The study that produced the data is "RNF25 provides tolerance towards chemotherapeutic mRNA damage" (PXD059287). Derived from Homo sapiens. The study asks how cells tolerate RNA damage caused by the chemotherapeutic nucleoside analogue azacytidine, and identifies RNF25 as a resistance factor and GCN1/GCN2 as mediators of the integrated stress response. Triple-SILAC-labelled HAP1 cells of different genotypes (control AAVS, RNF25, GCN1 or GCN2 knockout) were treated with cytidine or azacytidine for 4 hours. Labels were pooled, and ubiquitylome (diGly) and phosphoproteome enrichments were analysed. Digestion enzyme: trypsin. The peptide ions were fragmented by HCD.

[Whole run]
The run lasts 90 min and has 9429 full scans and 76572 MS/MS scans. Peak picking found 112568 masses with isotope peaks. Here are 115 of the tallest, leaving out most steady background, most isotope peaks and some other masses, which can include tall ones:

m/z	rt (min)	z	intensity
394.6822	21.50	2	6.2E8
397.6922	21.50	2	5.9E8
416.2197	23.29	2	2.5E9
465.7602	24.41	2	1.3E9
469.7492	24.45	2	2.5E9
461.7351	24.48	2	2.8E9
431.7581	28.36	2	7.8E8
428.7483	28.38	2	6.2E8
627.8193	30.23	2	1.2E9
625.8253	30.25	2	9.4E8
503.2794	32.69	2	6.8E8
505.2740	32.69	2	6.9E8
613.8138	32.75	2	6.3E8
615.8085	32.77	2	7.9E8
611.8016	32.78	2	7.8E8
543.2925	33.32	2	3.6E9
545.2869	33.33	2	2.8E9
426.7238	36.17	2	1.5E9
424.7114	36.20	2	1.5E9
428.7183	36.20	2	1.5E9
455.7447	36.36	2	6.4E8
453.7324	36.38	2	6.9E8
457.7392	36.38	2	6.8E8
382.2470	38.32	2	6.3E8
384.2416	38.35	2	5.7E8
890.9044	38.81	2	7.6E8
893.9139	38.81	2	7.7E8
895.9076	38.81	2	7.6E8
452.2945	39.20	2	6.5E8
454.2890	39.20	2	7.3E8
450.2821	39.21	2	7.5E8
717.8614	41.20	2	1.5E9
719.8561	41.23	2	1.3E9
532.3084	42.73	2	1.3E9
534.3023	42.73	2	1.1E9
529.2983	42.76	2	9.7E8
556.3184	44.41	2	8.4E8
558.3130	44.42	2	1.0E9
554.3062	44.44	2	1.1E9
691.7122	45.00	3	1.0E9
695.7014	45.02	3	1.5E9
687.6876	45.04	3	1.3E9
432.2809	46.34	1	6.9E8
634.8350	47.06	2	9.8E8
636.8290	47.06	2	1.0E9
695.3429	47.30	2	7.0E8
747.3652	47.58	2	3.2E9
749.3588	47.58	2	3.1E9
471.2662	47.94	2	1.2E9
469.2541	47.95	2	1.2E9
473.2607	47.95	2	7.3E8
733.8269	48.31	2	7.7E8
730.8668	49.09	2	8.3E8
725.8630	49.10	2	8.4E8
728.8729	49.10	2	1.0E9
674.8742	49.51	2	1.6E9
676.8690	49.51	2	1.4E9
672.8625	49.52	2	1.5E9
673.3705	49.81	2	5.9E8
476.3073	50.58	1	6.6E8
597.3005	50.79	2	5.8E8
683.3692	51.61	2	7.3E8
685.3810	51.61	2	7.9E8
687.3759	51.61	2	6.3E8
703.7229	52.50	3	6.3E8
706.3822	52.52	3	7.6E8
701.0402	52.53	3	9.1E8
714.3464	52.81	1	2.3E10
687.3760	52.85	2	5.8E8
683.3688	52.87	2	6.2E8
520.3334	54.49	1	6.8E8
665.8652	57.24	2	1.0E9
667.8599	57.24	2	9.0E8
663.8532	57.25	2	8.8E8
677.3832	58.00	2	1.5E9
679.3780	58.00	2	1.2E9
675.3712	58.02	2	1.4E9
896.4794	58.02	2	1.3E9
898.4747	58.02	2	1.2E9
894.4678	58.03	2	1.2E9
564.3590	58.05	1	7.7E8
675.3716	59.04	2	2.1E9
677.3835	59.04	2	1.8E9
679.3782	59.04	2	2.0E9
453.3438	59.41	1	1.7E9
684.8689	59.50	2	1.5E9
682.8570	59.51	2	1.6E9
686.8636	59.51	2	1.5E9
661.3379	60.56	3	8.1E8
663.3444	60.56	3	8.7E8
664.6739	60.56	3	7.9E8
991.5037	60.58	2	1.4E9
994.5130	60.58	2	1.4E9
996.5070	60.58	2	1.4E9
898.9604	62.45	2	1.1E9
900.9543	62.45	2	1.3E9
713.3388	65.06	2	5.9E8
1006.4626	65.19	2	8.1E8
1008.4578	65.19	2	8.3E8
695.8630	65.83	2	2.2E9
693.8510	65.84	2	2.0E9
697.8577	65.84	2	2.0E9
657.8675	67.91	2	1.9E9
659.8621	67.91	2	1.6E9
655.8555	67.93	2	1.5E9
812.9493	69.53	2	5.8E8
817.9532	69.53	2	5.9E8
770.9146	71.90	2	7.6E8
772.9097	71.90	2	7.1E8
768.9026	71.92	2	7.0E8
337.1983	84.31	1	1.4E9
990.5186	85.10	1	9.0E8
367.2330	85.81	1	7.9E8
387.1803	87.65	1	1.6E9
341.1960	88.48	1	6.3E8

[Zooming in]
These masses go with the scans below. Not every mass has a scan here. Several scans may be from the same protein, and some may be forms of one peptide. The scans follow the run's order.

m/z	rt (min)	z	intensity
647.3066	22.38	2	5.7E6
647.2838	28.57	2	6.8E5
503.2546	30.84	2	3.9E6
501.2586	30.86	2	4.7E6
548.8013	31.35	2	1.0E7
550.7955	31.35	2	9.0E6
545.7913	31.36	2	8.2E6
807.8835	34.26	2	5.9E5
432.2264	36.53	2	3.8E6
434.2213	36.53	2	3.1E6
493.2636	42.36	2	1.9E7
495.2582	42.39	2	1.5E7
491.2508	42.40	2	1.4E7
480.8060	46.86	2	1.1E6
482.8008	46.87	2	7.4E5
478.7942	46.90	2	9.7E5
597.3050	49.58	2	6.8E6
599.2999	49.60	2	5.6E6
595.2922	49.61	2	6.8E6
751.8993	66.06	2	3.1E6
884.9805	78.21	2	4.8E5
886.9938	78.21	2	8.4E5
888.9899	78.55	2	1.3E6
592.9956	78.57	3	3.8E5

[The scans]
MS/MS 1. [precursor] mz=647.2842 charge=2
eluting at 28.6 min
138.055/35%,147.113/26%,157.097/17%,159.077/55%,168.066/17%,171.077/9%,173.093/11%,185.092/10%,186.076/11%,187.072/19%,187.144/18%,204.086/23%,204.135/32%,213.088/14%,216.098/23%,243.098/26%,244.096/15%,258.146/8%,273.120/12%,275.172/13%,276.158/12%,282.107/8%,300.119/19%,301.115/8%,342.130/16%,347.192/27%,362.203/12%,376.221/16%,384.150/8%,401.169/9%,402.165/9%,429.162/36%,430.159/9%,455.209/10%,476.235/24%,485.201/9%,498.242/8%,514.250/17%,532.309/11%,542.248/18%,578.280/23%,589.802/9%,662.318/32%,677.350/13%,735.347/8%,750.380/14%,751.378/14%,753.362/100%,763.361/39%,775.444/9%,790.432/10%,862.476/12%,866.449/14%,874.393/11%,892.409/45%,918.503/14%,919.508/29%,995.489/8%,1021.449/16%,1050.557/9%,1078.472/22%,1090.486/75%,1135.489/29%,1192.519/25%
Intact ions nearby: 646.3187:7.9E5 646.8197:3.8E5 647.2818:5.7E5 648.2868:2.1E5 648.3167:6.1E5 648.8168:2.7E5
Possible identities:
1. TGGGEETWEAEK (very high)
From: Paralemmin-3 (PALM3, A6NDB9)
Peak identities: 147.113 is y1, 159.077 is b2, 216.098 is b3, 244.096 is int(GGE), 258.146 is y2-H2O, 273.120 is b4, 276.158 is y2, 301.115 is int(GGGE), 347.192 is y3, 384.150 is b5-H2O, 402.165 is b5, 476.235 is y4, 662.318 is y5, 763.361 is y6, 874.393 is y7-H2O, 892.409 is y7, 1021.449 is y8, 1078.472 is y9, 1135.489 is y10, 1192.519 is y11

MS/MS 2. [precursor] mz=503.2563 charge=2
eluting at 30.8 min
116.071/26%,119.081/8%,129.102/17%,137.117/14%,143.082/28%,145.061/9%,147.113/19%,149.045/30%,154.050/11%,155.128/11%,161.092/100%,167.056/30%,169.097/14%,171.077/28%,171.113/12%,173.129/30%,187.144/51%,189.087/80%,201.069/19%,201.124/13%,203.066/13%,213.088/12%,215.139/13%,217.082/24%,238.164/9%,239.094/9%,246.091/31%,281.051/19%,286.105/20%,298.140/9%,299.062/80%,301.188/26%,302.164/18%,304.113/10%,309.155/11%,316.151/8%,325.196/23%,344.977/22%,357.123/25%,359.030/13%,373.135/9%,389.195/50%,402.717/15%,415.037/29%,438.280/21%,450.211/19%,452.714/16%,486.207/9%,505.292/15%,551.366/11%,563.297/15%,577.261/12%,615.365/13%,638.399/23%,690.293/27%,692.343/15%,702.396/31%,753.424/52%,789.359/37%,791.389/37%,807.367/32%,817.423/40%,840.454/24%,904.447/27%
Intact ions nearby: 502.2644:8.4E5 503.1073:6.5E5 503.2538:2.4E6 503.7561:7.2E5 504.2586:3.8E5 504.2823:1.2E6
Possible identities:
1. TSDSLLSM(+15.99)K(+8.01) (very high)
From: Fanconi anemia group I protein (FANCI, Q9NVI1)
Peak identities: 137.117 is y1-H2O, 155.128 is y1, 161.092 is a2, 171.077 is b2-H2O, 189.087 is b2, 238.164 is y2-CH4SO, 286.105 is b3-H2O, 298.140 is int(DSL-H2O), 302.164 is y2, 304.113 is b3, 316.151 is int(DSL), 325.196 is y3-CH4SO, 373.135 is b4-H2O, 389.195 is y3, 438.280 is y4-CH4SO, 551.366 is y5-CH4SO, 615.365 is y5, 638.399 is y6-CH4SO, 702.396 is y6, 753.424 is y7-CH4SO, 817.423 is y7, 840.454 is y8-CH4SO, 904.447 is y8

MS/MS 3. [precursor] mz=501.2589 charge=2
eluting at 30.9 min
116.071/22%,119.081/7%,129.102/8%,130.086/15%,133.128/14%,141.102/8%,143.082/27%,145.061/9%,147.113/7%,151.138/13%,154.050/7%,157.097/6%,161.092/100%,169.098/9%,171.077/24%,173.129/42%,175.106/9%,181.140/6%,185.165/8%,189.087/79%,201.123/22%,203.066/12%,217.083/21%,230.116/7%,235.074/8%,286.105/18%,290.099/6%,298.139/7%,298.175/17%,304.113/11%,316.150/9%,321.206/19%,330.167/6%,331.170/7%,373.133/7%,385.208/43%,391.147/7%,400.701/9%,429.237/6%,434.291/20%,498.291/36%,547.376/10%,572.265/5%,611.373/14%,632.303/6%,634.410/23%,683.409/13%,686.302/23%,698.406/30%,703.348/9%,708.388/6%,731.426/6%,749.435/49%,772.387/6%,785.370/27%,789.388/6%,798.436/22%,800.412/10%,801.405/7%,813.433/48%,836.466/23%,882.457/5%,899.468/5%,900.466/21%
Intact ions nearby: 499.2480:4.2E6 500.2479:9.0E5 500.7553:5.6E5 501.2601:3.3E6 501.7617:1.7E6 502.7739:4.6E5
Against scan 2, the neutral mass is about 3.99 Da lighter. Recurring here: that scan's b2 and b3. Shifted by that mass: scan 2's y1 to 151.138, y2 to 298.175, y3 to 385.208, y5 to 611.373, y6 to 698.406.
Possible identities:
1. TSDSLLSM(+15.99)K(+4.03) (very high)
From: Fanconi anemia group I protein (FANCI, Q9NVI1)
Peak identities: 133.128 is y1-H2O, 151.138 is y1, 161.092 is a2, 171.077 is b2-H2O, 173.129 is int(SL-CO), 189.087 is b2, 201.123 is int(SL), 203.066 is int(SD), 235.074 is int(SM(+15.99)), 286.105 is b3-H2O, 290.099 is int(SDS), 298.139 is int(DSL-H2O), 298.175 is y2, 304.113 is b3, 316.150 is int(DSL), 321.206 is y3-CH4SO, 373.133 is b4-H2O, 385.208 is y3, 391.147 is b4, 429.237 is int(DSLL), 434.291 is y4-CH4SO, 498.291 is y4, 547.376 is y5-CH4SO, 611.373 is y5, 634.410 is y6-CH4SO, 698.406 is y6, 749.435 is y7-CH4SO, 813.433 is y7, 836.466 is y8-CH4SO, 882.457 is y8-H2O, 900.466 is y8

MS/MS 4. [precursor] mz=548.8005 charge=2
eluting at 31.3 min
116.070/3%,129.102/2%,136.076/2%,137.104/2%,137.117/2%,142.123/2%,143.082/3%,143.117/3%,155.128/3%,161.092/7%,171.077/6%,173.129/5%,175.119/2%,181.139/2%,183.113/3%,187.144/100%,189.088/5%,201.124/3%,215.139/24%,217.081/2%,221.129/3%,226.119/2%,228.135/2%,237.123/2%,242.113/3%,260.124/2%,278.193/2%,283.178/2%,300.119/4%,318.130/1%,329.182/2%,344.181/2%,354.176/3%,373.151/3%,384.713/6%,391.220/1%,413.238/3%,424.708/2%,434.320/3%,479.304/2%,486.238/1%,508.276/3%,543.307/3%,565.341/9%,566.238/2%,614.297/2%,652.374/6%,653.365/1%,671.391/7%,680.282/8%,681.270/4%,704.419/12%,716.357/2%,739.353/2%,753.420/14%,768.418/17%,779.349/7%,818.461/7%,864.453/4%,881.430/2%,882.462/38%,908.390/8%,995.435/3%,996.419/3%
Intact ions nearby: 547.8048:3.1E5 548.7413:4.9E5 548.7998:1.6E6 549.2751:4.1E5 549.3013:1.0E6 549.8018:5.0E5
Possible identities:
1. TIETSPSLSR(+6.02) (very high)
From: Fanconi anemia group I protein (FANCI, Q9NVI1)
Peak identities: 161.092 is int(TS-CO), 171.077 is int(TS-H2O), 173.129 is int(SL-CO), 181.139 is y1, 183.113 is int(SL-H2O), 187.144 is a2, 189.088 is int(TS), 201.124 is int(SL), 215.139 is b2, 300.119 is int(ETS-H2O), 318.130 is int(ETS), 344.181 is b3, 565.341 is y5, 652.374 is y6, 753.420 is y7, 864.453 is y8-H2O, 882.462 is y8

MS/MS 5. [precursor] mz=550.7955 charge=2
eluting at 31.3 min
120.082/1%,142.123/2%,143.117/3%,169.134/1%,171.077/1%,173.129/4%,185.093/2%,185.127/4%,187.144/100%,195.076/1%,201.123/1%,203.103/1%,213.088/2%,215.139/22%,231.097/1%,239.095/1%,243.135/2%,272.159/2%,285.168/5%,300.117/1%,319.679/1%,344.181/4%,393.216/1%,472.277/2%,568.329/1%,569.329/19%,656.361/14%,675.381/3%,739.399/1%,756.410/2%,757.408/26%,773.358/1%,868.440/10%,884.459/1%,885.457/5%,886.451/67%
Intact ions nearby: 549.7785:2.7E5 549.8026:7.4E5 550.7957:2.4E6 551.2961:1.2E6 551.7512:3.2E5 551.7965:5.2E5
Relative to scan 4, the neutral mass is about 3.99 Da heavier. Recurring here: that scan's b2 and b3. Shifted by that mass: that scan's y1 to 185.127, y5 to 569.329, y6 to 656.361, y7 to 757.408, y8 to 886.451.
Possible identities:
1. TIETSPSLSR(+10.01) (very high)
From: Fanconi anemia group I protein (FANCI, Q9NVI1)
Peak identities: 173.129 is int(SL-CO), 185.093 is int(SP), 185.127 is y1, 187.144 is a2, 201.123 is int(SL), 203.103 is int(ET-CO), 213.088 is int(ET-H2O), 215.139 is b2, 231.097 is int(ET), 243.135 is int(IE), 272.159 is y2, 285.168 is y5^2+, 319.679 is y6-H2O^2+, 344.181 is b3, 472.277 is y4, 569.329 is y5, 656.361 is y6, 739.399 is y7-H2O, 757.408 is y7, 868.440 is y8-H2O, 886.451 is y8

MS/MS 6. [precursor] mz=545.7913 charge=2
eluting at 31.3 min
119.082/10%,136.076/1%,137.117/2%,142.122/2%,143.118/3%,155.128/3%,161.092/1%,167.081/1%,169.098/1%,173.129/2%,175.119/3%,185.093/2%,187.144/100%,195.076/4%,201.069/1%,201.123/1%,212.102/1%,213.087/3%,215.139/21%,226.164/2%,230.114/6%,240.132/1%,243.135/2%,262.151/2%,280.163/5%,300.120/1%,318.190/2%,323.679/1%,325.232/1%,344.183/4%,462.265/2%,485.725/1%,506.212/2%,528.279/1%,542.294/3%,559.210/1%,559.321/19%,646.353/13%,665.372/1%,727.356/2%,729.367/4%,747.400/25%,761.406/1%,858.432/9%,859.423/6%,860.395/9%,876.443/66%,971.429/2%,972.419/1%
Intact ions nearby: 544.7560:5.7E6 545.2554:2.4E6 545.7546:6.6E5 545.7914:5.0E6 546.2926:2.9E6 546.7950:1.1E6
Relative to scan 4, the neutral mass is about 6.02 Da lighter. Recurring here: that scan's b2 and b3. Shifted by that mass: scan 4's y1 to 175.119, y5 to 559.321, y6 to 646.353, y7 to 747.400, y8 to 876.443.
Possible identities:
1. TIETSPSLSR (very high)
From: Fanconi anemia group I protein (FANCI, Q9NVI1)
Peak identities: 167.081 is int(SP-H2O), 173.129 is int(SL-CO), 175.119 is y1, 185.093 is int(SP), 187.144 is a2, 201.123 is int(SL), 215.139 is b2, 243.135 is int(IE), 262.151 is y2, 280.163 is y5^2+, 323.679 is y6^2+, 344.183 is b3, 462.265 is y4, 542.294 is y5-NH3, 559.321 is y5, 646.353 is y6, 747.400 is y7, 858.432 is y8-H2O, 859.423 is y8-NH3, 876.443 is y8

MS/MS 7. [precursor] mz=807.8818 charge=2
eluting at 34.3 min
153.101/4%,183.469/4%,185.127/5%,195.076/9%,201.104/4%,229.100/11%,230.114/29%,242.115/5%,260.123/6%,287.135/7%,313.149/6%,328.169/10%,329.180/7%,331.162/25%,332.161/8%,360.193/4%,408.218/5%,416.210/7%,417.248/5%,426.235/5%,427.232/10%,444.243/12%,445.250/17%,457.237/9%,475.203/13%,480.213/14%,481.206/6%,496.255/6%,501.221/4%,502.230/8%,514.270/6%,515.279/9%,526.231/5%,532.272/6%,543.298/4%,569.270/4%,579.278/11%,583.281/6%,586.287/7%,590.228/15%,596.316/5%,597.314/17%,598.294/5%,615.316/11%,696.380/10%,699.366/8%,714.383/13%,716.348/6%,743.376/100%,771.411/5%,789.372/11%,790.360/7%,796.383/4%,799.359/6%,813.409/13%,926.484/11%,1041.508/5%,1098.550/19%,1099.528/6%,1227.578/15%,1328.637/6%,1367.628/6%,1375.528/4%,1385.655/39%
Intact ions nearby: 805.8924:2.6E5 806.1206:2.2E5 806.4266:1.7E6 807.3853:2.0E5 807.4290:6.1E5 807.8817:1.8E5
Possible identities:
1. TQGTEGDLNLEQGSR(+10.01) (very high)
From: Paralemmin-3 (PALM3, A6NDB9)
Peak identities: 185.127 is y1, 230.114 is b2, 287.135 is b3, 329.180 is y3, 457.237 is y4, 586.287 is y5, 699.366 is y6, 796.383 is y7-NH3, 799.359 is p-NH3^2+, 813.409 is y7, 926.484 is y8, 1041.508 is y9, 1098.550 is y10, 1227.578 is y11, 1328.637 is y12, 1367.628 is y13-H2O, 1385.655 is y13

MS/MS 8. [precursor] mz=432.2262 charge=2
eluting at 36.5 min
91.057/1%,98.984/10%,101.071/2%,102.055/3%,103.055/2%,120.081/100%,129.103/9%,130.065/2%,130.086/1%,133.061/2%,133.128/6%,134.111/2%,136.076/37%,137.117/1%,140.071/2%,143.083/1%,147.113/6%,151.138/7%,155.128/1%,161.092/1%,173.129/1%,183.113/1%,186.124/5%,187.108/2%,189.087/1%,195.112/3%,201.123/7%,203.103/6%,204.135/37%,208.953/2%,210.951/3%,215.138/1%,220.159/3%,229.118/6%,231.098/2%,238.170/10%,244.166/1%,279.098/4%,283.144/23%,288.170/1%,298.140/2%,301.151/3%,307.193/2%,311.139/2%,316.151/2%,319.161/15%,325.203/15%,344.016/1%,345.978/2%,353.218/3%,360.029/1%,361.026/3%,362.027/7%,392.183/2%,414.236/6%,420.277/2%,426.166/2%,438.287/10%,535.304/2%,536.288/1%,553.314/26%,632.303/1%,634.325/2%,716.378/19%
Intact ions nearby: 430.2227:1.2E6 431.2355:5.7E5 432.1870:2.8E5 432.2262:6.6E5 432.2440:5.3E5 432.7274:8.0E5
Possible identities:
1. FYDLSSK(+4.03) (very high)
From: 26S proteasome non-ATPase regulatory subunit 13 (PSMD13, Q9UNM6)
Peak identities: 120.081 is imm. F, 133.128 is y1-H2O, 134.111 is y1-NH3, 136.076 is imm. Y, 151.138 is y1, 173.129 is int(LS-CO), 183.113 is int(LS-H2O), 201.123 is int(LS), 220.159 is y2-H2O, 229.118 is int(DL), 238.170 is y2, 279.098 is int(YD), 283.144 is a2, 298.140 is int(DLS-H2O), 307.193 is y3-H2O, 311.139 is b2, 316.151 is int(DLS), 325.203 is y3, 392.183 is int(YDL), 420.277 is y4-H2O, 426.166 is b3, 438.287 is y4, 535.304 is y5-H2O, 536.288 is y5-NH3, 553.314 is y5, 716.378 is y6

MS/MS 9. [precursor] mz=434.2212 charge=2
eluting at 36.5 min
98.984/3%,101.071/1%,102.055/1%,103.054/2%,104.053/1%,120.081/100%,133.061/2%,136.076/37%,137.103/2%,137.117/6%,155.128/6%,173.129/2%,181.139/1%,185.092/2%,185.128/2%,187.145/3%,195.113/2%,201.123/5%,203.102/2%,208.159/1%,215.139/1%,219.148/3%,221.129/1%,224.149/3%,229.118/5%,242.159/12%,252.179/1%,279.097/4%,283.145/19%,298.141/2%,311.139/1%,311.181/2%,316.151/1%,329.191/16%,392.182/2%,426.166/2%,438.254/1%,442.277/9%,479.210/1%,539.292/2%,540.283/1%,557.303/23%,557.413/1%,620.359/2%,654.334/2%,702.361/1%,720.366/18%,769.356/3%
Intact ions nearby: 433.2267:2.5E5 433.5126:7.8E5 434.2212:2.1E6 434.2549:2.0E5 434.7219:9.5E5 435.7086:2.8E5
Compared with scan 8, the neutral mass is about 3.99 Da heavier. The peaks in common include that scan's b2 and b3. Shifted by that mass: that scan's y1 to 155.128, y2 to 242.159, y3 to 329.191, y4 to 442.277, y5 to 557.303.
Possible identities:
1. FYDLSSK(+8.01) (very high)
From: 26S proteasome non-ATPase regulatory subunit 13 (PSMD13, Q9UNM6)
Peak identities: 120.081 is imm. F, 136.076 is imm. Y, 137.117 is y1-H2O, 155.128 is y1, 173.129 is int(LS-CO), 201.123 is int(LS), 224.149 is y2-H2O, 229.118 is int(DL), 242.159 is y2, 279.097 is int(YD), 283.145 is a2, 298.141 is int(DLS-H2O), 311.139 is b2, 311.181 is y3-H2O, 316.151 is int(DLS), 329.191 is y3, 392.182 is int(YDL), 426.166 is b3, 442.277 is y4, 539.292 is y5-H2O, 557.303 is y5, 702.361 is y6-H2O, 720.366 is y6

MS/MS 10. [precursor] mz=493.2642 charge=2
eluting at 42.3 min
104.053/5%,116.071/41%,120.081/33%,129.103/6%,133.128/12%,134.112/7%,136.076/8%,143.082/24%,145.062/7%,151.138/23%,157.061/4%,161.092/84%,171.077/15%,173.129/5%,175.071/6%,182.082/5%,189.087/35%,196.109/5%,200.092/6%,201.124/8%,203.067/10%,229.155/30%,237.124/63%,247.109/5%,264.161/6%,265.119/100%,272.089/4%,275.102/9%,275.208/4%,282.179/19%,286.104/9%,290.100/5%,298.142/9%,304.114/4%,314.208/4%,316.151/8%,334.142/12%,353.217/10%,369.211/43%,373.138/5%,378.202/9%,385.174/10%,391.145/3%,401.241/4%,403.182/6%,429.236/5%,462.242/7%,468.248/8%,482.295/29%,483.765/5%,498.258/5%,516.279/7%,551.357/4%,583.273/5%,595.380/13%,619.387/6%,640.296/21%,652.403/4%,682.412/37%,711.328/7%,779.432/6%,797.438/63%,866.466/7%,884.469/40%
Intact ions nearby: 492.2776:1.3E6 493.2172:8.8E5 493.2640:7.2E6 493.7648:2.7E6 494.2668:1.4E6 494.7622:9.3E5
Compared with scan 3, the neutral mass is about 15.99 Da lighter. Recurring here: scan 3's b2, b3, b4 and y1. Moved by the same mass: scan 3's y2 to 282.179, y3 to 369.211, y4 to 482.295, y5 to 595.380, y6 to 682.412.
Possible identities:
1. TSDSLLSMK(+4.03) (very high)
From: Fanconi anemia group I protein (FANCI, Q9NVI1)
Peak identities: 104.053 is imm. M, 133.128 is y1-H2O, 134.112 is y1-NH3, 151.138 is y1, 161.092 is a2, 171.077 is b2-H2O, 173.129 is int(SL-CO), 175.071 is int(SD-CO), 189.087 is b2, 201.124 is int(SL), 203.067 is int(SD), 272.089 is int(SDS-H2O), 282.179 is y2, 286.104 is b3-H2O, 290.100 is int(SDS), 298.142 is int(DSL-H2O), 304.114 is b3, 314.208 is int(SLL), 316.151 is int(DSL), 369.211 is y3, 373.138 is b4-H2O, 391.145 is b4, 401.241 is int(SLLS), 403.182 is int(SDSL), 429.236 is int(DSLL), 482.295 is y4, 595.380 is y5, 682.412 is y6, 779.432 is y7-H2O, 797.438 is y7, 866.466 is y8-H2O, 884.469 is y8

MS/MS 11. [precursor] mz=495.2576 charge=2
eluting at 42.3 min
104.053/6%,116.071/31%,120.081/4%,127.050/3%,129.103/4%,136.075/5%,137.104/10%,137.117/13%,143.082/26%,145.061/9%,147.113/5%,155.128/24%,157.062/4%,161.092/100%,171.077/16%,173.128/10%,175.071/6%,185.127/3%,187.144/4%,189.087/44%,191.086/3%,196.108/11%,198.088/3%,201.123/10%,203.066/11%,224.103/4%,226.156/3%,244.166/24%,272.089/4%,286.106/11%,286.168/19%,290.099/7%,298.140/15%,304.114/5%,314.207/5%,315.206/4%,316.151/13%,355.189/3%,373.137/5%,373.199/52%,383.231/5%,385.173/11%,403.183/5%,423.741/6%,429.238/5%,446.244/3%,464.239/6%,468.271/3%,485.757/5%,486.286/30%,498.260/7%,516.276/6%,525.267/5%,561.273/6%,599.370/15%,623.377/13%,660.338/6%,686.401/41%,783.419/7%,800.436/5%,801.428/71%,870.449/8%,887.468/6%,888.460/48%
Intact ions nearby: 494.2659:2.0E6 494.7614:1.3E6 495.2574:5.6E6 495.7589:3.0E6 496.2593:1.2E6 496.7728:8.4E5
Against scan 2, this peptide measures about 16.00 Da lighter. Shared peaks include scan 2's b2, b3 and y1. Moved by the same mass: scan 2's y2 to 286.168, y3 to 373.199, y5 to 599.370, y6 to 686.401, y7 to 801.428.
Possible identities:
1. TSDSLLSMK(+8.01) (very high)
From: Fanconi anemia group I protein (FANCI, Q9NVI1)
Peak identities: 104.053 is imm. M, 137.117 is y1-H2O, 155.128 is y1, 161.092 is a2, 171.077 is b2-H2O, 173.128 is int(SL-CO), 175.071 is int(SD-CO), 189.087 is b2, 201.123 is int(SL), 203.066 is int(SD), 272.089 is int(SDS-H2O), 286.106 is b3-H2O, 286.168 is y2, 290.099 is int(SDS), 298.140 is int(DSL-H2O), 304.114 is b3, 314.207 is int(SLL), 316.151 is int(DSL), 355.189 is y3-H2O, 373.137 is b4-H2O, 373.199 is y3, 403.183 is int(SDSL), 429.238 is int(DSLL), 468.271 is y4-H2O, 486.286 is y4, 599.370 is y5, 686.401 is y6, 783.419 is y7-H2O, 801.428 is y7, 870.449 is y8-H2O, 888.460 is y8

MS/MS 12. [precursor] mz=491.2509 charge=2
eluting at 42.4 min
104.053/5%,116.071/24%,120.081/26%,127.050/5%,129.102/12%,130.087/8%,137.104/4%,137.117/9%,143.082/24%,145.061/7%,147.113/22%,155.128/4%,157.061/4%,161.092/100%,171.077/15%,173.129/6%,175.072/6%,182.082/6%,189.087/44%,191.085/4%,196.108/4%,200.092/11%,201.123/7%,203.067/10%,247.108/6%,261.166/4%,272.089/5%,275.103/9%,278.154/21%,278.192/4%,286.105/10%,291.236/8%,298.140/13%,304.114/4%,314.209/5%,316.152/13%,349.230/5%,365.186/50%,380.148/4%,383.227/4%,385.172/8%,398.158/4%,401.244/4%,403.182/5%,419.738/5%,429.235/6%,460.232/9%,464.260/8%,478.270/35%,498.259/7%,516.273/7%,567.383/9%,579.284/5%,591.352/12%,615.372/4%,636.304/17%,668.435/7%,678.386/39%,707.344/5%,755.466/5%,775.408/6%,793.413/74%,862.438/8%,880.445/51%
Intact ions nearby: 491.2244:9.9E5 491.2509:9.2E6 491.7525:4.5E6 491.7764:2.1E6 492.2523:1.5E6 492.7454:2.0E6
Relative to scan 10, the neutral mass is about 4.03 Da lighter. The peaks in common include that scan's b2 and b3. Shifted by that mass: scan 10's y1 to 147.113, y2 to 278.154, y3 to 365.186, y4 to 478.270, y5 to 591.352.
Possible identities:
1. TSDSLLSMK (very high)
From: Fanconi anemia group I protein (FANCI, Q9NVI1)
Peak identities: 104.053 is imm. M, 129.102 is y1-H2O, 130.087 is y1-NH3, 147.113 is y1, 161.092 is a2, 171.077 is b2-H2O, 173.129 is int(SL-CO), 175.072 is int(SD-CO), 189.087 is b2, 201.123 is int(SL), 203.067 is int(SD), 278.154 is y2, 286.105 is b3-H2O, 298.140 is int(DSL-H2O), 304.114 is b3, 314.209 is int(SLL), 316.152 is int(DSL), 365.186 is y3, 403.182 is int(SDSL), 429.235 is int(DSLL), 478.270 is y4, 591.352 is y5, 678.386 is y6, 775.408 is y7-H2O, 793.413 is y7, 862.438 is y8-H2O, 880.445 is y8

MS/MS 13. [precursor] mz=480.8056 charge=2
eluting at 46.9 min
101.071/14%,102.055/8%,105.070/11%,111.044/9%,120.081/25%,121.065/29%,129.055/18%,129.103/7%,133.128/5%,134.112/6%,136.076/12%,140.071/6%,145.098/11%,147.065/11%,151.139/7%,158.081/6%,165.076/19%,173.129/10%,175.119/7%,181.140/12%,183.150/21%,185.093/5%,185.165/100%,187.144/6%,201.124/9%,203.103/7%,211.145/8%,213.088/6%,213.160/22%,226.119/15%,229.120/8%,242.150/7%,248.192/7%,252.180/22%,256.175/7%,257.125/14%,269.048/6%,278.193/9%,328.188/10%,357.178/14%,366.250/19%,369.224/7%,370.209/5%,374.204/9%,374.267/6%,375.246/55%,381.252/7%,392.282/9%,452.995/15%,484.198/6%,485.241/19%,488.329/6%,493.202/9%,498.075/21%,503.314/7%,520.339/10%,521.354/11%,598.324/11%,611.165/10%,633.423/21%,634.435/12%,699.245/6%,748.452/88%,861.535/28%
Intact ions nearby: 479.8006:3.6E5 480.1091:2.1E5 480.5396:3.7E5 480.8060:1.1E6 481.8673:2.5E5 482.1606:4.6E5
Possible identities:
1. VLDLQQIK(+4.03) (very high)
From: 26S proteasome non-ATPase regulatory subunit 13 (PSMD13, Q9UNM6)
Peak identities: 101.071 is imm. Q, 133.128 is y1-H2O, 134.112 is y1-NH3, 151.139 is y1, 185.165 is a2, 213.160 is b2, 328.188 is b3, 357.178 is int(DLQ), 370.209 is int(LQQ), 392.282 is y3, 503.314 is y4-NH3, 520.339 is y4, 633.423 is y5, 748.452 is y6, 861.535 is y7

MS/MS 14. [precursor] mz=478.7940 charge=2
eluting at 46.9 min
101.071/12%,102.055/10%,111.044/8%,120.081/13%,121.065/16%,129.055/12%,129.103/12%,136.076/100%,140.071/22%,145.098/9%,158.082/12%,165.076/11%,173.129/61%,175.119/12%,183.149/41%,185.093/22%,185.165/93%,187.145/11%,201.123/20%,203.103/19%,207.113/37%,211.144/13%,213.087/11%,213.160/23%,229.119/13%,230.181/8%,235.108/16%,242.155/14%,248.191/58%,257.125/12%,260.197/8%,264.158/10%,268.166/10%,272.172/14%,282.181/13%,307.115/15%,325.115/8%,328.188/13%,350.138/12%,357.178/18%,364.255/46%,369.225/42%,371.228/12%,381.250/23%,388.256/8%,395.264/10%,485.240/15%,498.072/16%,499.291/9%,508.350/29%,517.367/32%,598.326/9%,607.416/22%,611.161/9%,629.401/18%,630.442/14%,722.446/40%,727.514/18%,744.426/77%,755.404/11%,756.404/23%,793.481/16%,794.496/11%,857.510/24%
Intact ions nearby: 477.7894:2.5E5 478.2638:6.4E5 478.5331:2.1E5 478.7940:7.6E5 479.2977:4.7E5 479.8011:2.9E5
Against scan 13, this peptide measures about 4.02 Da lighter. Recurring here: that scan's b2 and b3. Moved by the same mass: that scan's y3 to 388.256, y5 to 629.401, y6 to 744.426, y7 to 857.510.
Possible identities:
1. VLDLQQIK (very high)
From: 26S proteasome non-ATPase regulatory subunit 13 (PSMD13, Q9UNM6)
Peak identities: 101.071 is imm. Q, 129.103 is y1-H2O, 185.165 is a2, 213.160 is b2, 260.197 is y2, 328.188 is b3, 357.178 is int(DLQ), 371.228 is y3-NH3, 388.256 is y3, 499.291 is y4-NH3, 629.401 is y5, 744.426 is y6, 857.510 is y7

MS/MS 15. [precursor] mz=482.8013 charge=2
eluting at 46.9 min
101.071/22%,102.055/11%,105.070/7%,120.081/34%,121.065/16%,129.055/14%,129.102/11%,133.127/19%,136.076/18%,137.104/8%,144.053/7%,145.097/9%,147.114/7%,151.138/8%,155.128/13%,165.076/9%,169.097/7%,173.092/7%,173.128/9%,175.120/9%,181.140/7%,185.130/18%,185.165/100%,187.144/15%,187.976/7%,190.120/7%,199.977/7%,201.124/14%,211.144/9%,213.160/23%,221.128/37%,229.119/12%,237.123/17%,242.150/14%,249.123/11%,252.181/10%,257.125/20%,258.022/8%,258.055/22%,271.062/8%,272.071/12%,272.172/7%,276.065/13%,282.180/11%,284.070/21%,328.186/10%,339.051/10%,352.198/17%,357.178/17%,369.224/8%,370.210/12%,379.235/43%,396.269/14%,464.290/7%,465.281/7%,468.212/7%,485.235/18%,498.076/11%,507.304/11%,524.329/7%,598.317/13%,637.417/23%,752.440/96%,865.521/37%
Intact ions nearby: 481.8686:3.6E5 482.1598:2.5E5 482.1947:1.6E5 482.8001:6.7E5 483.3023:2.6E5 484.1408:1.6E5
Relative to scan 14, the neutral mass is about 8.01 Da heavier. Recurring here: scan 14's b2 and b3. Moved by the same mass: that scan's y3 to 396.269, y5 to 637.417, y6 to 752.440, y7 to 865.521.
Possible identities:
1. VLDLQQIK(+8.01) (very high)
From: 26S proteasome non-ATPase regulatory subunit 13 (PSMD13, Q9UNM6)
Peak identities: 101.071 is imm. Q, 155.128 is y1, 185.165 is a2, 213.160 is b2, 328.186 is b3, 357.178 is int(DLQ), 370.210 is int(LQQ), 396.269 is y3, 485.235 is int(DLQQ), 507.304 is y4-NH3, 524.329 is y4, 637.417 is y5, 752.440 is y6, 865.521 is y7

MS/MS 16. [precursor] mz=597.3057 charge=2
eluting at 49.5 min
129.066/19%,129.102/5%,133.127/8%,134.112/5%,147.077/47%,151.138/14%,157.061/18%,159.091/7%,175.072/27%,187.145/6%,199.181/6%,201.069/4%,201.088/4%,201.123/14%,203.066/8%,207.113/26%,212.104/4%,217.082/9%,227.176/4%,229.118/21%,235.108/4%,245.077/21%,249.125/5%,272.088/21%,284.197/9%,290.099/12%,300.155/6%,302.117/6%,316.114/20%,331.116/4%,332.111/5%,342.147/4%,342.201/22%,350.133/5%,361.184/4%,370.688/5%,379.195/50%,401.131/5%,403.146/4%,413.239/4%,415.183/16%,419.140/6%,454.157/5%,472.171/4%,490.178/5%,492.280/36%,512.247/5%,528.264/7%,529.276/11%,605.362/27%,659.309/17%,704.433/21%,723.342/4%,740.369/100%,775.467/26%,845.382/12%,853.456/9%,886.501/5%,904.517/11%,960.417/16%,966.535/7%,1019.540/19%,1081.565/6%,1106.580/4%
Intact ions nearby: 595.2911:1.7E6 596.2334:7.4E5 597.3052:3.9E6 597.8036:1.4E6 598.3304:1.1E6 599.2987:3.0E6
Possible identities:
1. SSDEAVILC[+125.0477]K[+4.0251] (high)
From: 26S proteasome non-ATPase regulatory subunit 13 (PSMD13, Q9UNM6)
Peak identities: 133.127 is y1-H2O, 134.112 is y1-NH3, 147.077 is a2, 151.138 is y1, 157.061 is b2-H2O, 175.072 is b2, 199.181 is int(IL-CO), 201.088 is int(EA), 203.066 is int(SD), 217.082 is int(DE-CO), 227.176 is int(IL), 245.077 is int(DE), 272.088 is b3-H2O, 284.197 is int(AVI), 290.099 is b3, 300.155 is int(EAV), 316.114 is int(DEA), 332.111 is int(SDE), 342.147 is int(LC[+125.0477]), 361.184 is y2-H2O, 379.195 is y2, 401.131 is b4-H2O, 403.146 is int(SDEA), 413.239 is int(EAVI), 415.183 is int(DEAV), 419.140 is b4, 472.171 is b5-H2O, 490.178 is b5, 492.280 is y3, 605.362 is y4, 704.433 is y5, 775.467 is y6, 886.501 is y7-H2O, 904.517 is y7, 1019.540 is y8, 1106.580 is y9

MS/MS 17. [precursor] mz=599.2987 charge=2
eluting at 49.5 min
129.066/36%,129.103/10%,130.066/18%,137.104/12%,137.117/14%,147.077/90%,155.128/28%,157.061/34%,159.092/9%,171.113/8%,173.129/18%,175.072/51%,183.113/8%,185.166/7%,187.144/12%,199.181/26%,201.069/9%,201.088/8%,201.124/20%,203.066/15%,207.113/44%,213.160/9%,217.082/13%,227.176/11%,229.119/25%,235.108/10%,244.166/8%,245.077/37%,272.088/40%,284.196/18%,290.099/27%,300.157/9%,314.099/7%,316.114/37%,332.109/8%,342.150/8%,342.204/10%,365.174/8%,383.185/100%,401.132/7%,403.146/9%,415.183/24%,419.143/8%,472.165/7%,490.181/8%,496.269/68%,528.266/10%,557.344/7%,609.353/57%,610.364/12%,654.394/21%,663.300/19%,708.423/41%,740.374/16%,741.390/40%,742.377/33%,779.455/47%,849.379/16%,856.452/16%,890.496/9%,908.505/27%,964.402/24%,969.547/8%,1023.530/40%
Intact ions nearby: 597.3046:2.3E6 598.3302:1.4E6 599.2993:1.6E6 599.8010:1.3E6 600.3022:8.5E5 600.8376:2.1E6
Compared with scan 16, this peptide measures about 3.99 Da heavier. Recurring here: that scan's b2, b3, b4 and b5. Shifted by that mass: that scan's y1 to 155.128, y2 to 383.185, y3 to 496.269, y4 to 609.353, y5 to 708.423.
Possible identities:
1. SSDEAVILC[+125.0477]K[+8.0142] (high)
From: 26S proteasome non-ATPase regulatory subunit 13 (PSMD13, Q9UNM6)
Peak identities: 137.117 is y1-H2O, 147.077 is a2, 155.128 is y1, 157.061 is b2-H2O, 171.113 is int(AV), 175.072 is b2, 185.166 is int(VI-CO), 199.181 is int(IL-CO), 201.088 is int(EA), 203.066 is int(SD), 213.160 is int(VI), 217.082 is int(DE-CO), 227.176 is int(IL), 245.077 is int(DE), 272.088 is b3-H2O, 284.196 is int(AVI), 290.099 is b3, 300.157 is int(EAV), 314.099 is int(SDE-H2O), 316.114 is int(DEA), 332.109 is int(SDE), 342.150 is int(LC[+125.0477]), 365.174 is y2-H2O, 383.185 is y2, 401.132 is b4-H2O, 403.146 is int(SDEA), 415.183 is int(DEAV), 419.143 is b4, 472.165 is b5-H2O, 490.181 is b5, 496.269 is y3, 609.353 is y4, 708.423 is y5, 779.455 is y6, 890.496 is y7-H2O, 908.505 is y7, 1023.530 is y8

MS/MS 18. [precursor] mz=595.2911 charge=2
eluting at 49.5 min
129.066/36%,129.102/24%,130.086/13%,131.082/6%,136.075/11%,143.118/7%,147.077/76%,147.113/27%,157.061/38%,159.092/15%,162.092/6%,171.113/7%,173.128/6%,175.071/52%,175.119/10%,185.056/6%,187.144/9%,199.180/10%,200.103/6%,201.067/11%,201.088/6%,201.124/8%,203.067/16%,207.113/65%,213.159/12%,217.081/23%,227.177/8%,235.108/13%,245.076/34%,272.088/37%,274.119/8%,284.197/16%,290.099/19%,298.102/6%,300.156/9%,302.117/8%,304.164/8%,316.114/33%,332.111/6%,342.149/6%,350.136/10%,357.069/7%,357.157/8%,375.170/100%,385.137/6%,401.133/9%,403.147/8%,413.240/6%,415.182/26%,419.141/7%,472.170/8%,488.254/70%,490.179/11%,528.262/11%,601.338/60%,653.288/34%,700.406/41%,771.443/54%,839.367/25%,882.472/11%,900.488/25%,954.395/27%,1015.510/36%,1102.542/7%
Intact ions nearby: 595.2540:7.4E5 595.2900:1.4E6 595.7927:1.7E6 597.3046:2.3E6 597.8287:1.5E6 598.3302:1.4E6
Compared with scan 16, the neutral mass is about 4.03 Da lighter. Shared peaks include scan 16's b2, b3, b4 and b5. Moved by the same mass: that scan's y1 to 147.113, y2 to 375.170, y3 to 488.254, y4 to 601.338, y5 to 700.406.
Possible identities:
1. SSDEAVILC[+125.0477]K (high)
From: 26S proteasome non-ATPase regulatory subunit 13 (PSMD13, Q9UNM6)
Peak identities: 129.102 is y1-H2O, 130.086 is y1-NH3, 143.118 is int(AV-CO), 147.077 is a2, 147.113 is y1, 157.061 is b2-H2O, 171.113 is int(AV), 175.071 is b2, 185.056 is int(SD-H2O), 199.180 is int(IL-CO), 201.088 is int(EA), 203.067 is int(SD), 213.159 is int(VI), 217.081 is int(DE-CO), 227.177 is int(IL), 245.076 is int(DE), 272.088 is b3-H2O, 284.197 is int(AVI), 290.099 is b3, 298.102 is int(DEA-H2O), 300.156 is int(EAV), 316.114 is int(DEA), 332.111 is int(SDE), 342.149 is int(LC[+125.0477]), 357.157 is y2-H2O, 375.170 is y2, 401.133 is b4-H2O, 403.147 is int(SDEA), 413.240 is int(EAVI), 415.182 is int(DEAV), 419.141 is b4, 472.170 is b5-H2O, 488.254 is y3, 490.179 is b5, 601.338 is y4, 700.406 is y5, 771.443 is y6, 882.472 is y7-H2O, 900.488 is y7, 1015.510 is y8, 1102.542 is y9

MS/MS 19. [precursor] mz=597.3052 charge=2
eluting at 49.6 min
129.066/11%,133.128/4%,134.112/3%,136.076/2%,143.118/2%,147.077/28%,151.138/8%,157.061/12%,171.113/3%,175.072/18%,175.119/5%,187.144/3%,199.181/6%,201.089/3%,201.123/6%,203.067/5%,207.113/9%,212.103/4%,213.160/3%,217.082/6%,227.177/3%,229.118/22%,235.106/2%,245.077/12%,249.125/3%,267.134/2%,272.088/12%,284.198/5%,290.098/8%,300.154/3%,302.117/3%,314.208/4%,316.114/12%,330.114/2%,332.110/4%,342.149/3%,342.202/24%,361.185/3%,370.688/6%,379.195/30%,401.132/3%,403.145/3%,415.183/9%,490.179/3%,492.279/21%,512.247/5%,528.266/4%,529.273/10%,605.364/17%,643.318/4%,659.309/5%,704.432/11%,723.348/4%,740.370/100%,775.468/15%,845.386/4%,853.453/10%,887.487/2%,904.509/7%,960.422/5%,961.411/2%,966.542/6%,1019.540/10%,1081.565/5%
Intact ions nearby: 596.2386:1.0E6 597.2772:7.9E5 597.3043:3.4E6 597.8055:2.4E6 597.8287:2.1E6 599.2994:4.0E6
The same precursor as scan 16 and at about the same time. Recurring here: that scan's y1, y2, y3, y4, y5, y6, y7 and y8.
Possible identities:
1. SSDEAVILC[+125.0477]K[+4.0251] (high)
From: 26S proteasome non-ATPase regulatory subunit 13 (PSMD13, Q9UNM6)
Peak identities: 133.128 is y1-H2O, 134.112 is y1-NH3, 147.077 is a2, 151.138 is y1, 157.061 is b2-H2O, 175.072 is b2, 272.088 is b3-H2O, 284.198 is int(AVI), 290.098 is b3, 300.154 is int(EAV), 316.114 is int(DEA), 332.110 is int(SDE), 361.185 is y2-H2O, 379.195 is y2, 401.132 is b4-H2O, 403.145 is int(SDEA), 415.183 is int(DEAV), 490.179 is b5, 492.279 is y3, 605.364 is y4, 704.432 is y5, 775.468 is y6, 887.487 is y7-NH3, 904.509 is y7, 1019.540 is y8

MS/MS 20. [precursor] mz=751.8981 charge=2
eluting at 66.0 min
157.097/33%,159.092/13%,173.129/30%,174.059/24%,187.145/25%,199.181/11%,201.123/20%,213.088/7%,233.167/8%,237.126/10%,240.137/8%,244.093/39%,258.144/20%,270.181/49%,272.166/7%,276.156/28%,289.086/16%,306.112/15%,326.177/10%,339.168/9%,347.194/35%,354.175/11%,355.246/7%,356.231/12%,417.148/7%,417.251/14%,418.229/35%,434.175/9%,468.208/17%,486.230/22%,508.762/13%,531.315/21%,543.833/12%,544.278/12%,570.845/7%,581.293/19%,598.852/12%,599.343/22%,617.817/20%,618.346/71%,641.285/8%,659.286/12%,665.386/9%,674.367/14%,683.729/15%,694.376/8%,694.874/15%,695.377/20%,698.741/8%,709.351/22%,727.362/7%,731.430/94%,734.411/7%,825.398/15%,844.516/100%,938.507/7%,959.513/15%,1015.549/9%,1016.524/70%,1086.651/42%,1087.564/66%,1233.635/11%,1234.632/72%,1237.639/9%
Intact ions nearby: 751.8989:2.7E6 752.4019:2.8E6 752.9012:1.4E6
Possible identities:
1. (+42.01)-MDQK(+114.04)ILSLAAEK (very high)
From: Fanconi anemia group I protein (FANCI, Q9NVI1)
Peak identities: 174.059 is b1, 258.144 is y2-H2O, 276.156 is y2, 289.086 is b2, 347.194 is y3, 417.148 is b3, 418.229 is y4, 486.230 is int(DQK(+114.04)), 531.315 is y5, 543.833 is y9^2+, 598.852 is y10-H2O^2+, 599.343 is y10-NH3^2+, 618.346 is y6, 659.286 is b4, 731.430 is y7, 844.516 is y8, 1086.651 is y9

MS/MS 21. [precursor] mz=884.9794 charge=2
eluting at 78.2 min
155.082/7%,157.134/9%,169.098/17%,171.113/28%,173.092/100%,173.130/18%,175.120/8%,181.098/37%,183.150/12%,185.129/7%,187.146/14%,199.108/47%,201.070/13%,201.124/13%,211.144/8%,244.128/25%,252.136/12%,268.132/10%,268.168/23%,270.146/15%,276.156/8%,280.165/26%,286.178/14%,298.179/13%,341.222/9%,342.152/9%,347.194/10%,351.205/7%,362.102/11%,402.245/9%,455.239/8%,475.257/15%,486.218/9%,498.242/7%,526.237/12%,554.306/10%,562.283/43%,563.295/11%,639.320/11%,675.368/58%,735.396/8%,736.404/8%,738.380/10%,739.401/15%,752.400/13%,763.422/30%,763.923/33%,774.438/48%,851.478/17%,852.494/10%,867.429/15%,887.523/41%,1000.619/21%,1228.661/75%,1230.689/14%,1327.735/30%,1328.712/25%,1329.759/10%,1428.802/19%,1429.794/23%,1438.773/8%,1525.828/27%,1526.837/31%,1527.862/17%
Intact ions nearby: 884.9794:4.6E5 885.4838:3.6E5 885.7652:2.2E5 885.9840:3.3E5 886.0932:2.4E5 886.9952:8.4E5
Possible identities:
1. TAAPTVC[+125.0477]LLVLSQAEK (high)
From: Fanconi anemia group I protein (FANCI, Q9NVI1)
Peak identities: 155.082 is b2-H2O, 169.098 is int(AP), 171.113 is int(PT-CO), 173.092 is b2, 173.130 is int(TV-CO), 181.098 is int(PT-H2O), 199.108 is int(PT), 201.124 is int(TV), 244.128 is b3, 252.136 is int(APT-H2O), 270.146 is int(APT), 276.156 is y2, 280.165 is int(PTV-H2O), 298.179 is int(PTV), 342.152 is int(C[+125.0477]L), 347.194 is y3, 475.257 is y4, 526.237 is int(PTVC[+125.0477]), 554.306 is int(VC[+125.0477]LL), 562.283 is y5, 639.320 is int(PTVC[+125.0477]L), 675.368 is y6, 752.400 is int(PTVC[+125.0477]LL), 763.422 is y13^2+, 763.923 is y13^2+ isotope, 774.438 is y7, 887.523 is y8, 1000.619 is y9, 1228.661 is y10, 1327.735 is y11, 1428.802 is y12, 1429.794 is y12 isotope, 1525.828 is y13, 1526.837 is y13 isotope

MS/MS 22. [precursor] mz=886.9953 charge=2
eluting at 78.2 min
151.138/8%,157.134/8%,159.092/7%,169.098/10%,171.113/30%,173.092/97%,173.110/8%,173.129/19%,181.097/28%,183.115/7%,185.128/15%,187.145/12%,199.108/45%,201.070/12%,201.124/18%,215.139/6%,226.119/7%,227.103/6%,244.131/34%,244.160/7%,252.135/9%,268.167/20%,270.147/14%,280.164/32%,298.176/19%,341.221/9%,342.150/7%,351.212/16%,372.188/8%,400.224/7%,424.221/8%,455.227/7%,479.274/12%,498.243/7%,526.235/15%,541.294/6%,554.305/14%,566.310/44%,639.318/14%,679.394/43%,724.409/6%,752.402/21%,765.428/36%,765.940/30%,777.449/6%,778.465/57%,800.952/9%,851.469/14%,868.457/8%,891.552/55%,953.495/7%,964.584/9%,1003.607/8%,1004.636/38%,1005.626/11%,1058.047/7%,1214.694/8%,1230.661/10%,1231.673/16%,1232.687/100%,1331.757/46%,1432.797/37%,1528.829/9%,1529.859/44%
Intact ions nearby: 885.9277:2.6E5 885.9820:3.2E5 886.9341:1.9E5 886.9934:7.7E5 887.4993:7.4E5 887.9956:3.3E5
Compared with scan 21, the neutral mass is about 4.03 Da heavier. The peaks in common include scan 21's b2 and b3. Moved by the same mass: scan 21's y5 to 566.310, y6 to 679.394, y7 to 778.465, y8 to 891.552, y9 to 1004.636.
Possible identities:
1. TAAPTVC[+125.0477]LLVLSQAEK[+4.0251] (high)
From: Fanconi anemia group I protein (FANCI, Q9NVI1)
Peak identities: 151.138 is y1, 169.098 is int(AP), 171.113 is int(PT-CO), 173.092 is b2, 173.129 is int(TV-CO), 181.097 is int(PT-H2O), 183.115 is int(TV-H2O), 199.108 is int(PT), 201.124 is int(TV), 226.119 is b3-H2O, 244.131 is b3, 252.135 is int(APT-H2O), 270.147 is int(APT), 280.164 is int(PTV-H2O), 298.176 is int(PTV), 342.150 is int(C[+125.0477]L), 351.212 is y3, 424.221 is b5-H2O, 479.274 is y4, 526.235 is int(PTVC[+125.0477]), 541.294 is b6, 554.305 is int(VC[+125.0477]LL), 566.310 is y5, 639.318 is int(PTVC[+125.0477]L), 679.394 is y6, 752.402 is int(PTVC[+125.0477]LL), 765.428 is y13^2+, 778.465 is y7, 800.952 is y14^2+, 891.552 is y8, 1004.636 is y9, 1214.694 is y10-H2O, 1232.687 is y10, 1331.757 is y11, 1432.797 is y12, 1529.859 is y13

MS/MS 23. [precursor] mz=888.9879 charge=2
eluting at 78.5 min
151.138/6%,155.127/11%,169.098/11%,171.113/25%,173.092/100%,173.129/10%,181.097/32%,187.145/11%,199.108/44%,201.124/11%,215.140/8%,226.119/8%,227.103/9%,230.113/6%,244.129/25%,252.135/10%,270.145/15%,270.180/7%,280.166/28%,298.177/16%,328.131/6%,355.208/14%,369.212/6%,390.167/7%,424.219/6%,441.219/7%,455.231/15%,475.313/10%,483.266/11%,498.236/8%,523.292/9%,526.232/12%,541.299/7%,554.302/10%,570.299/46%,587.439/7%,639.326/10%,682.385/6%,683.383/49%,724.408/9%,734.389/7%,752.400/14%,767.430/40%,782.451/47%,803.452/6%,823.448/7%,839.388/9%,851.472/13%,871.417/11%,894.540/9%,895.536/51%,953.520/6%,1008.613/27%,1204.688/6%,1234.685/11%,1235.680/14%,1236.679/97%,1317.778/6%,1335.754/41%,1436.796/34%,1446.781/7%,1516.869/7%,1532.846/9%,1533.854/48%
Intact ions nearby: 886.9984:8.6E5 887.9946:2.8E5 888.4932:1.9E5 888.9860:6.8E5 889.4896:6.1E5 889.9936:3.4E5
Against scan 21, this peptide measures about 8.02 Da heavier. Shared peaks include scan 21's b2 and b3. Moved by the same mass: that scan's y3 to 355.208, y4 to 483.266, y5 to 570.299, y6 to 683.383, y7 to 782.451.
Possible identities:
1. TAAPTVC[+125.0477]LLVLSQAEK[+8.0142] (high)
From: Fanconi anemia group I protein (FANCI, Q9NVI1)
Peak identities: 155.127 is y1, 169.098 is int(AP), 171.113 is int(PT-CO), 173.092 is b2, 173.129 is int(TV-CO), 181.097 is int(PT-H2O), 199.108 is int(PT), 201.124 is int(TV), 226.119 is b3-H2O, 244.129 is b3, 252.135 is int(APT-H2O), 270.145 is int(APT), 280.166 is int(PTV-H2O), 298.177 is int(PTV), 328.131 is int(VC[+125.0477]), 355.208 is y3, 369.212 is int(APTV), 424.219 is b5-H2O, 441.219 is int(VC[+125.0477]L), 455.231 is int(C[+125.0477]LL), 483.266 is y4, 523.292 is b6-H2O, 526.232 is int(PTVC[+125.0477]), 541.299 is b6, 554.302 is int(VC[+125.0477]LL), 570.299 is y5, 683.383 is y6, 752.400 is int(PTVC[+125.0477]LL), 767.430 is y13^2+, 782.451 is y7, 895.536 is y8, 1008.613 is y9, 1236.679 is y10, 1335.754 is y11, 1436.796 is y12, 1533.854 is y13

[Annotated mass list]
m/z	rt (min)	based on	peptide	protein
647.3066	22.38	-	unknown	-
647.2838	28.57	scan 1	TGGGEETWEAEK	PALM3
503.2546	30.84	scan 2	TSDSLLSM(+15.99)K(+8.01)	FANCI
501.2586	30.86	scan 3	TSDSLLSM(+15.99)K(+4.03)	FANCI
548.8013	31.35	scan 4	TIETSPSLSR(+6.02)	FANCI
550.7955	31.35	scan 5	TIETSPSLSR(+10.01)	FANCI
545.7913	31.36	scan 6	TIETSPSLSR	FANCI
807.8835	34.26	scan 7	TQGTEGDLNLEQGSR(+10.01)	PALM3
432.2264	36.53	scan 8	FYDLSSK(+4.03)	PSMD13
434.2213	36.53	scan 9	FYDLSSK(+8.01)	PSMD13
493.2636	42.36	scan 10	TSDSLLSMK(+4.03)	FANCI
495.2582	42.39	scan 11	TSDSLLSMK(+8.01)	FANCI
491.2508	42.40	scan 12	TSDSLLSMK	FANCI
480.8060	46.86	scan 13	VLDLQQIK(+4.03)	PSMD13
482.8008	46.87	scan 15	VLDLQQIK(+8.01)	PSMD13
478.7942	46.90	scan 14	VLDLQQIK	PSMD13
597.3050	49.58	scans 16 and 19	SSDEAVILC[+125.0477]K[+4.0251]	PSMD13
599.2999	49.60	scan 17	SSDEAVILC[+125.0477]K[+8.0142]	PSMD13
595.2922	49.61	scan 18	SSDEAVILC[+125.0477]K	PSMD13
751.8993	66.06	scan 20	(+42.01)-MDQK(+114.04)ILSLAAEK	FANCI
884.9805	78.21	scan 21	TAAPTVC[+125.0477]LLVLSQAEK	FANCI
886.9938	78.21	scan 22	TAAPTVC[+125.0477]LLVLSQAEK[+4.0251]	FANCI
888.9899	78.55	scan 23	TAAPTVC[+125.0477]LLVLSQAEK[+8.0142]	FANCI
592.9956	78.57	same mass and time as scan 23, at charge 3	TAAPTVC[+125.0477]LLVLSQAEK[+8.0142]	FANCI

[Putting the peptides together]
- Scans 1 and 7: 2 peptides of Paralemmin-3 (PALM3, A6NDB9). These scans cover residues 384-395 and 531-545 of its 673 residues.
- Scans 2, 3, 4, 5, 6, 10, 11, 12, 20, 21, 22 and 23: 4 peptides of Fanconi anemia group I protein (FANCI, Q9NVI1). These scans cover residues 1-12, 403-412, 800-808 and 1079-1094 of its 1328 residues.
- Scans 8, 9, 13, 14, 15, 16, 17, 18 and 19: 3 peptides of 26S proteasome non-ATPase regulatory subunit 13 (PSMD13, Q9UNM6). These scans cover residues 106-115, 155-161 and 340-347 of its 376 residues.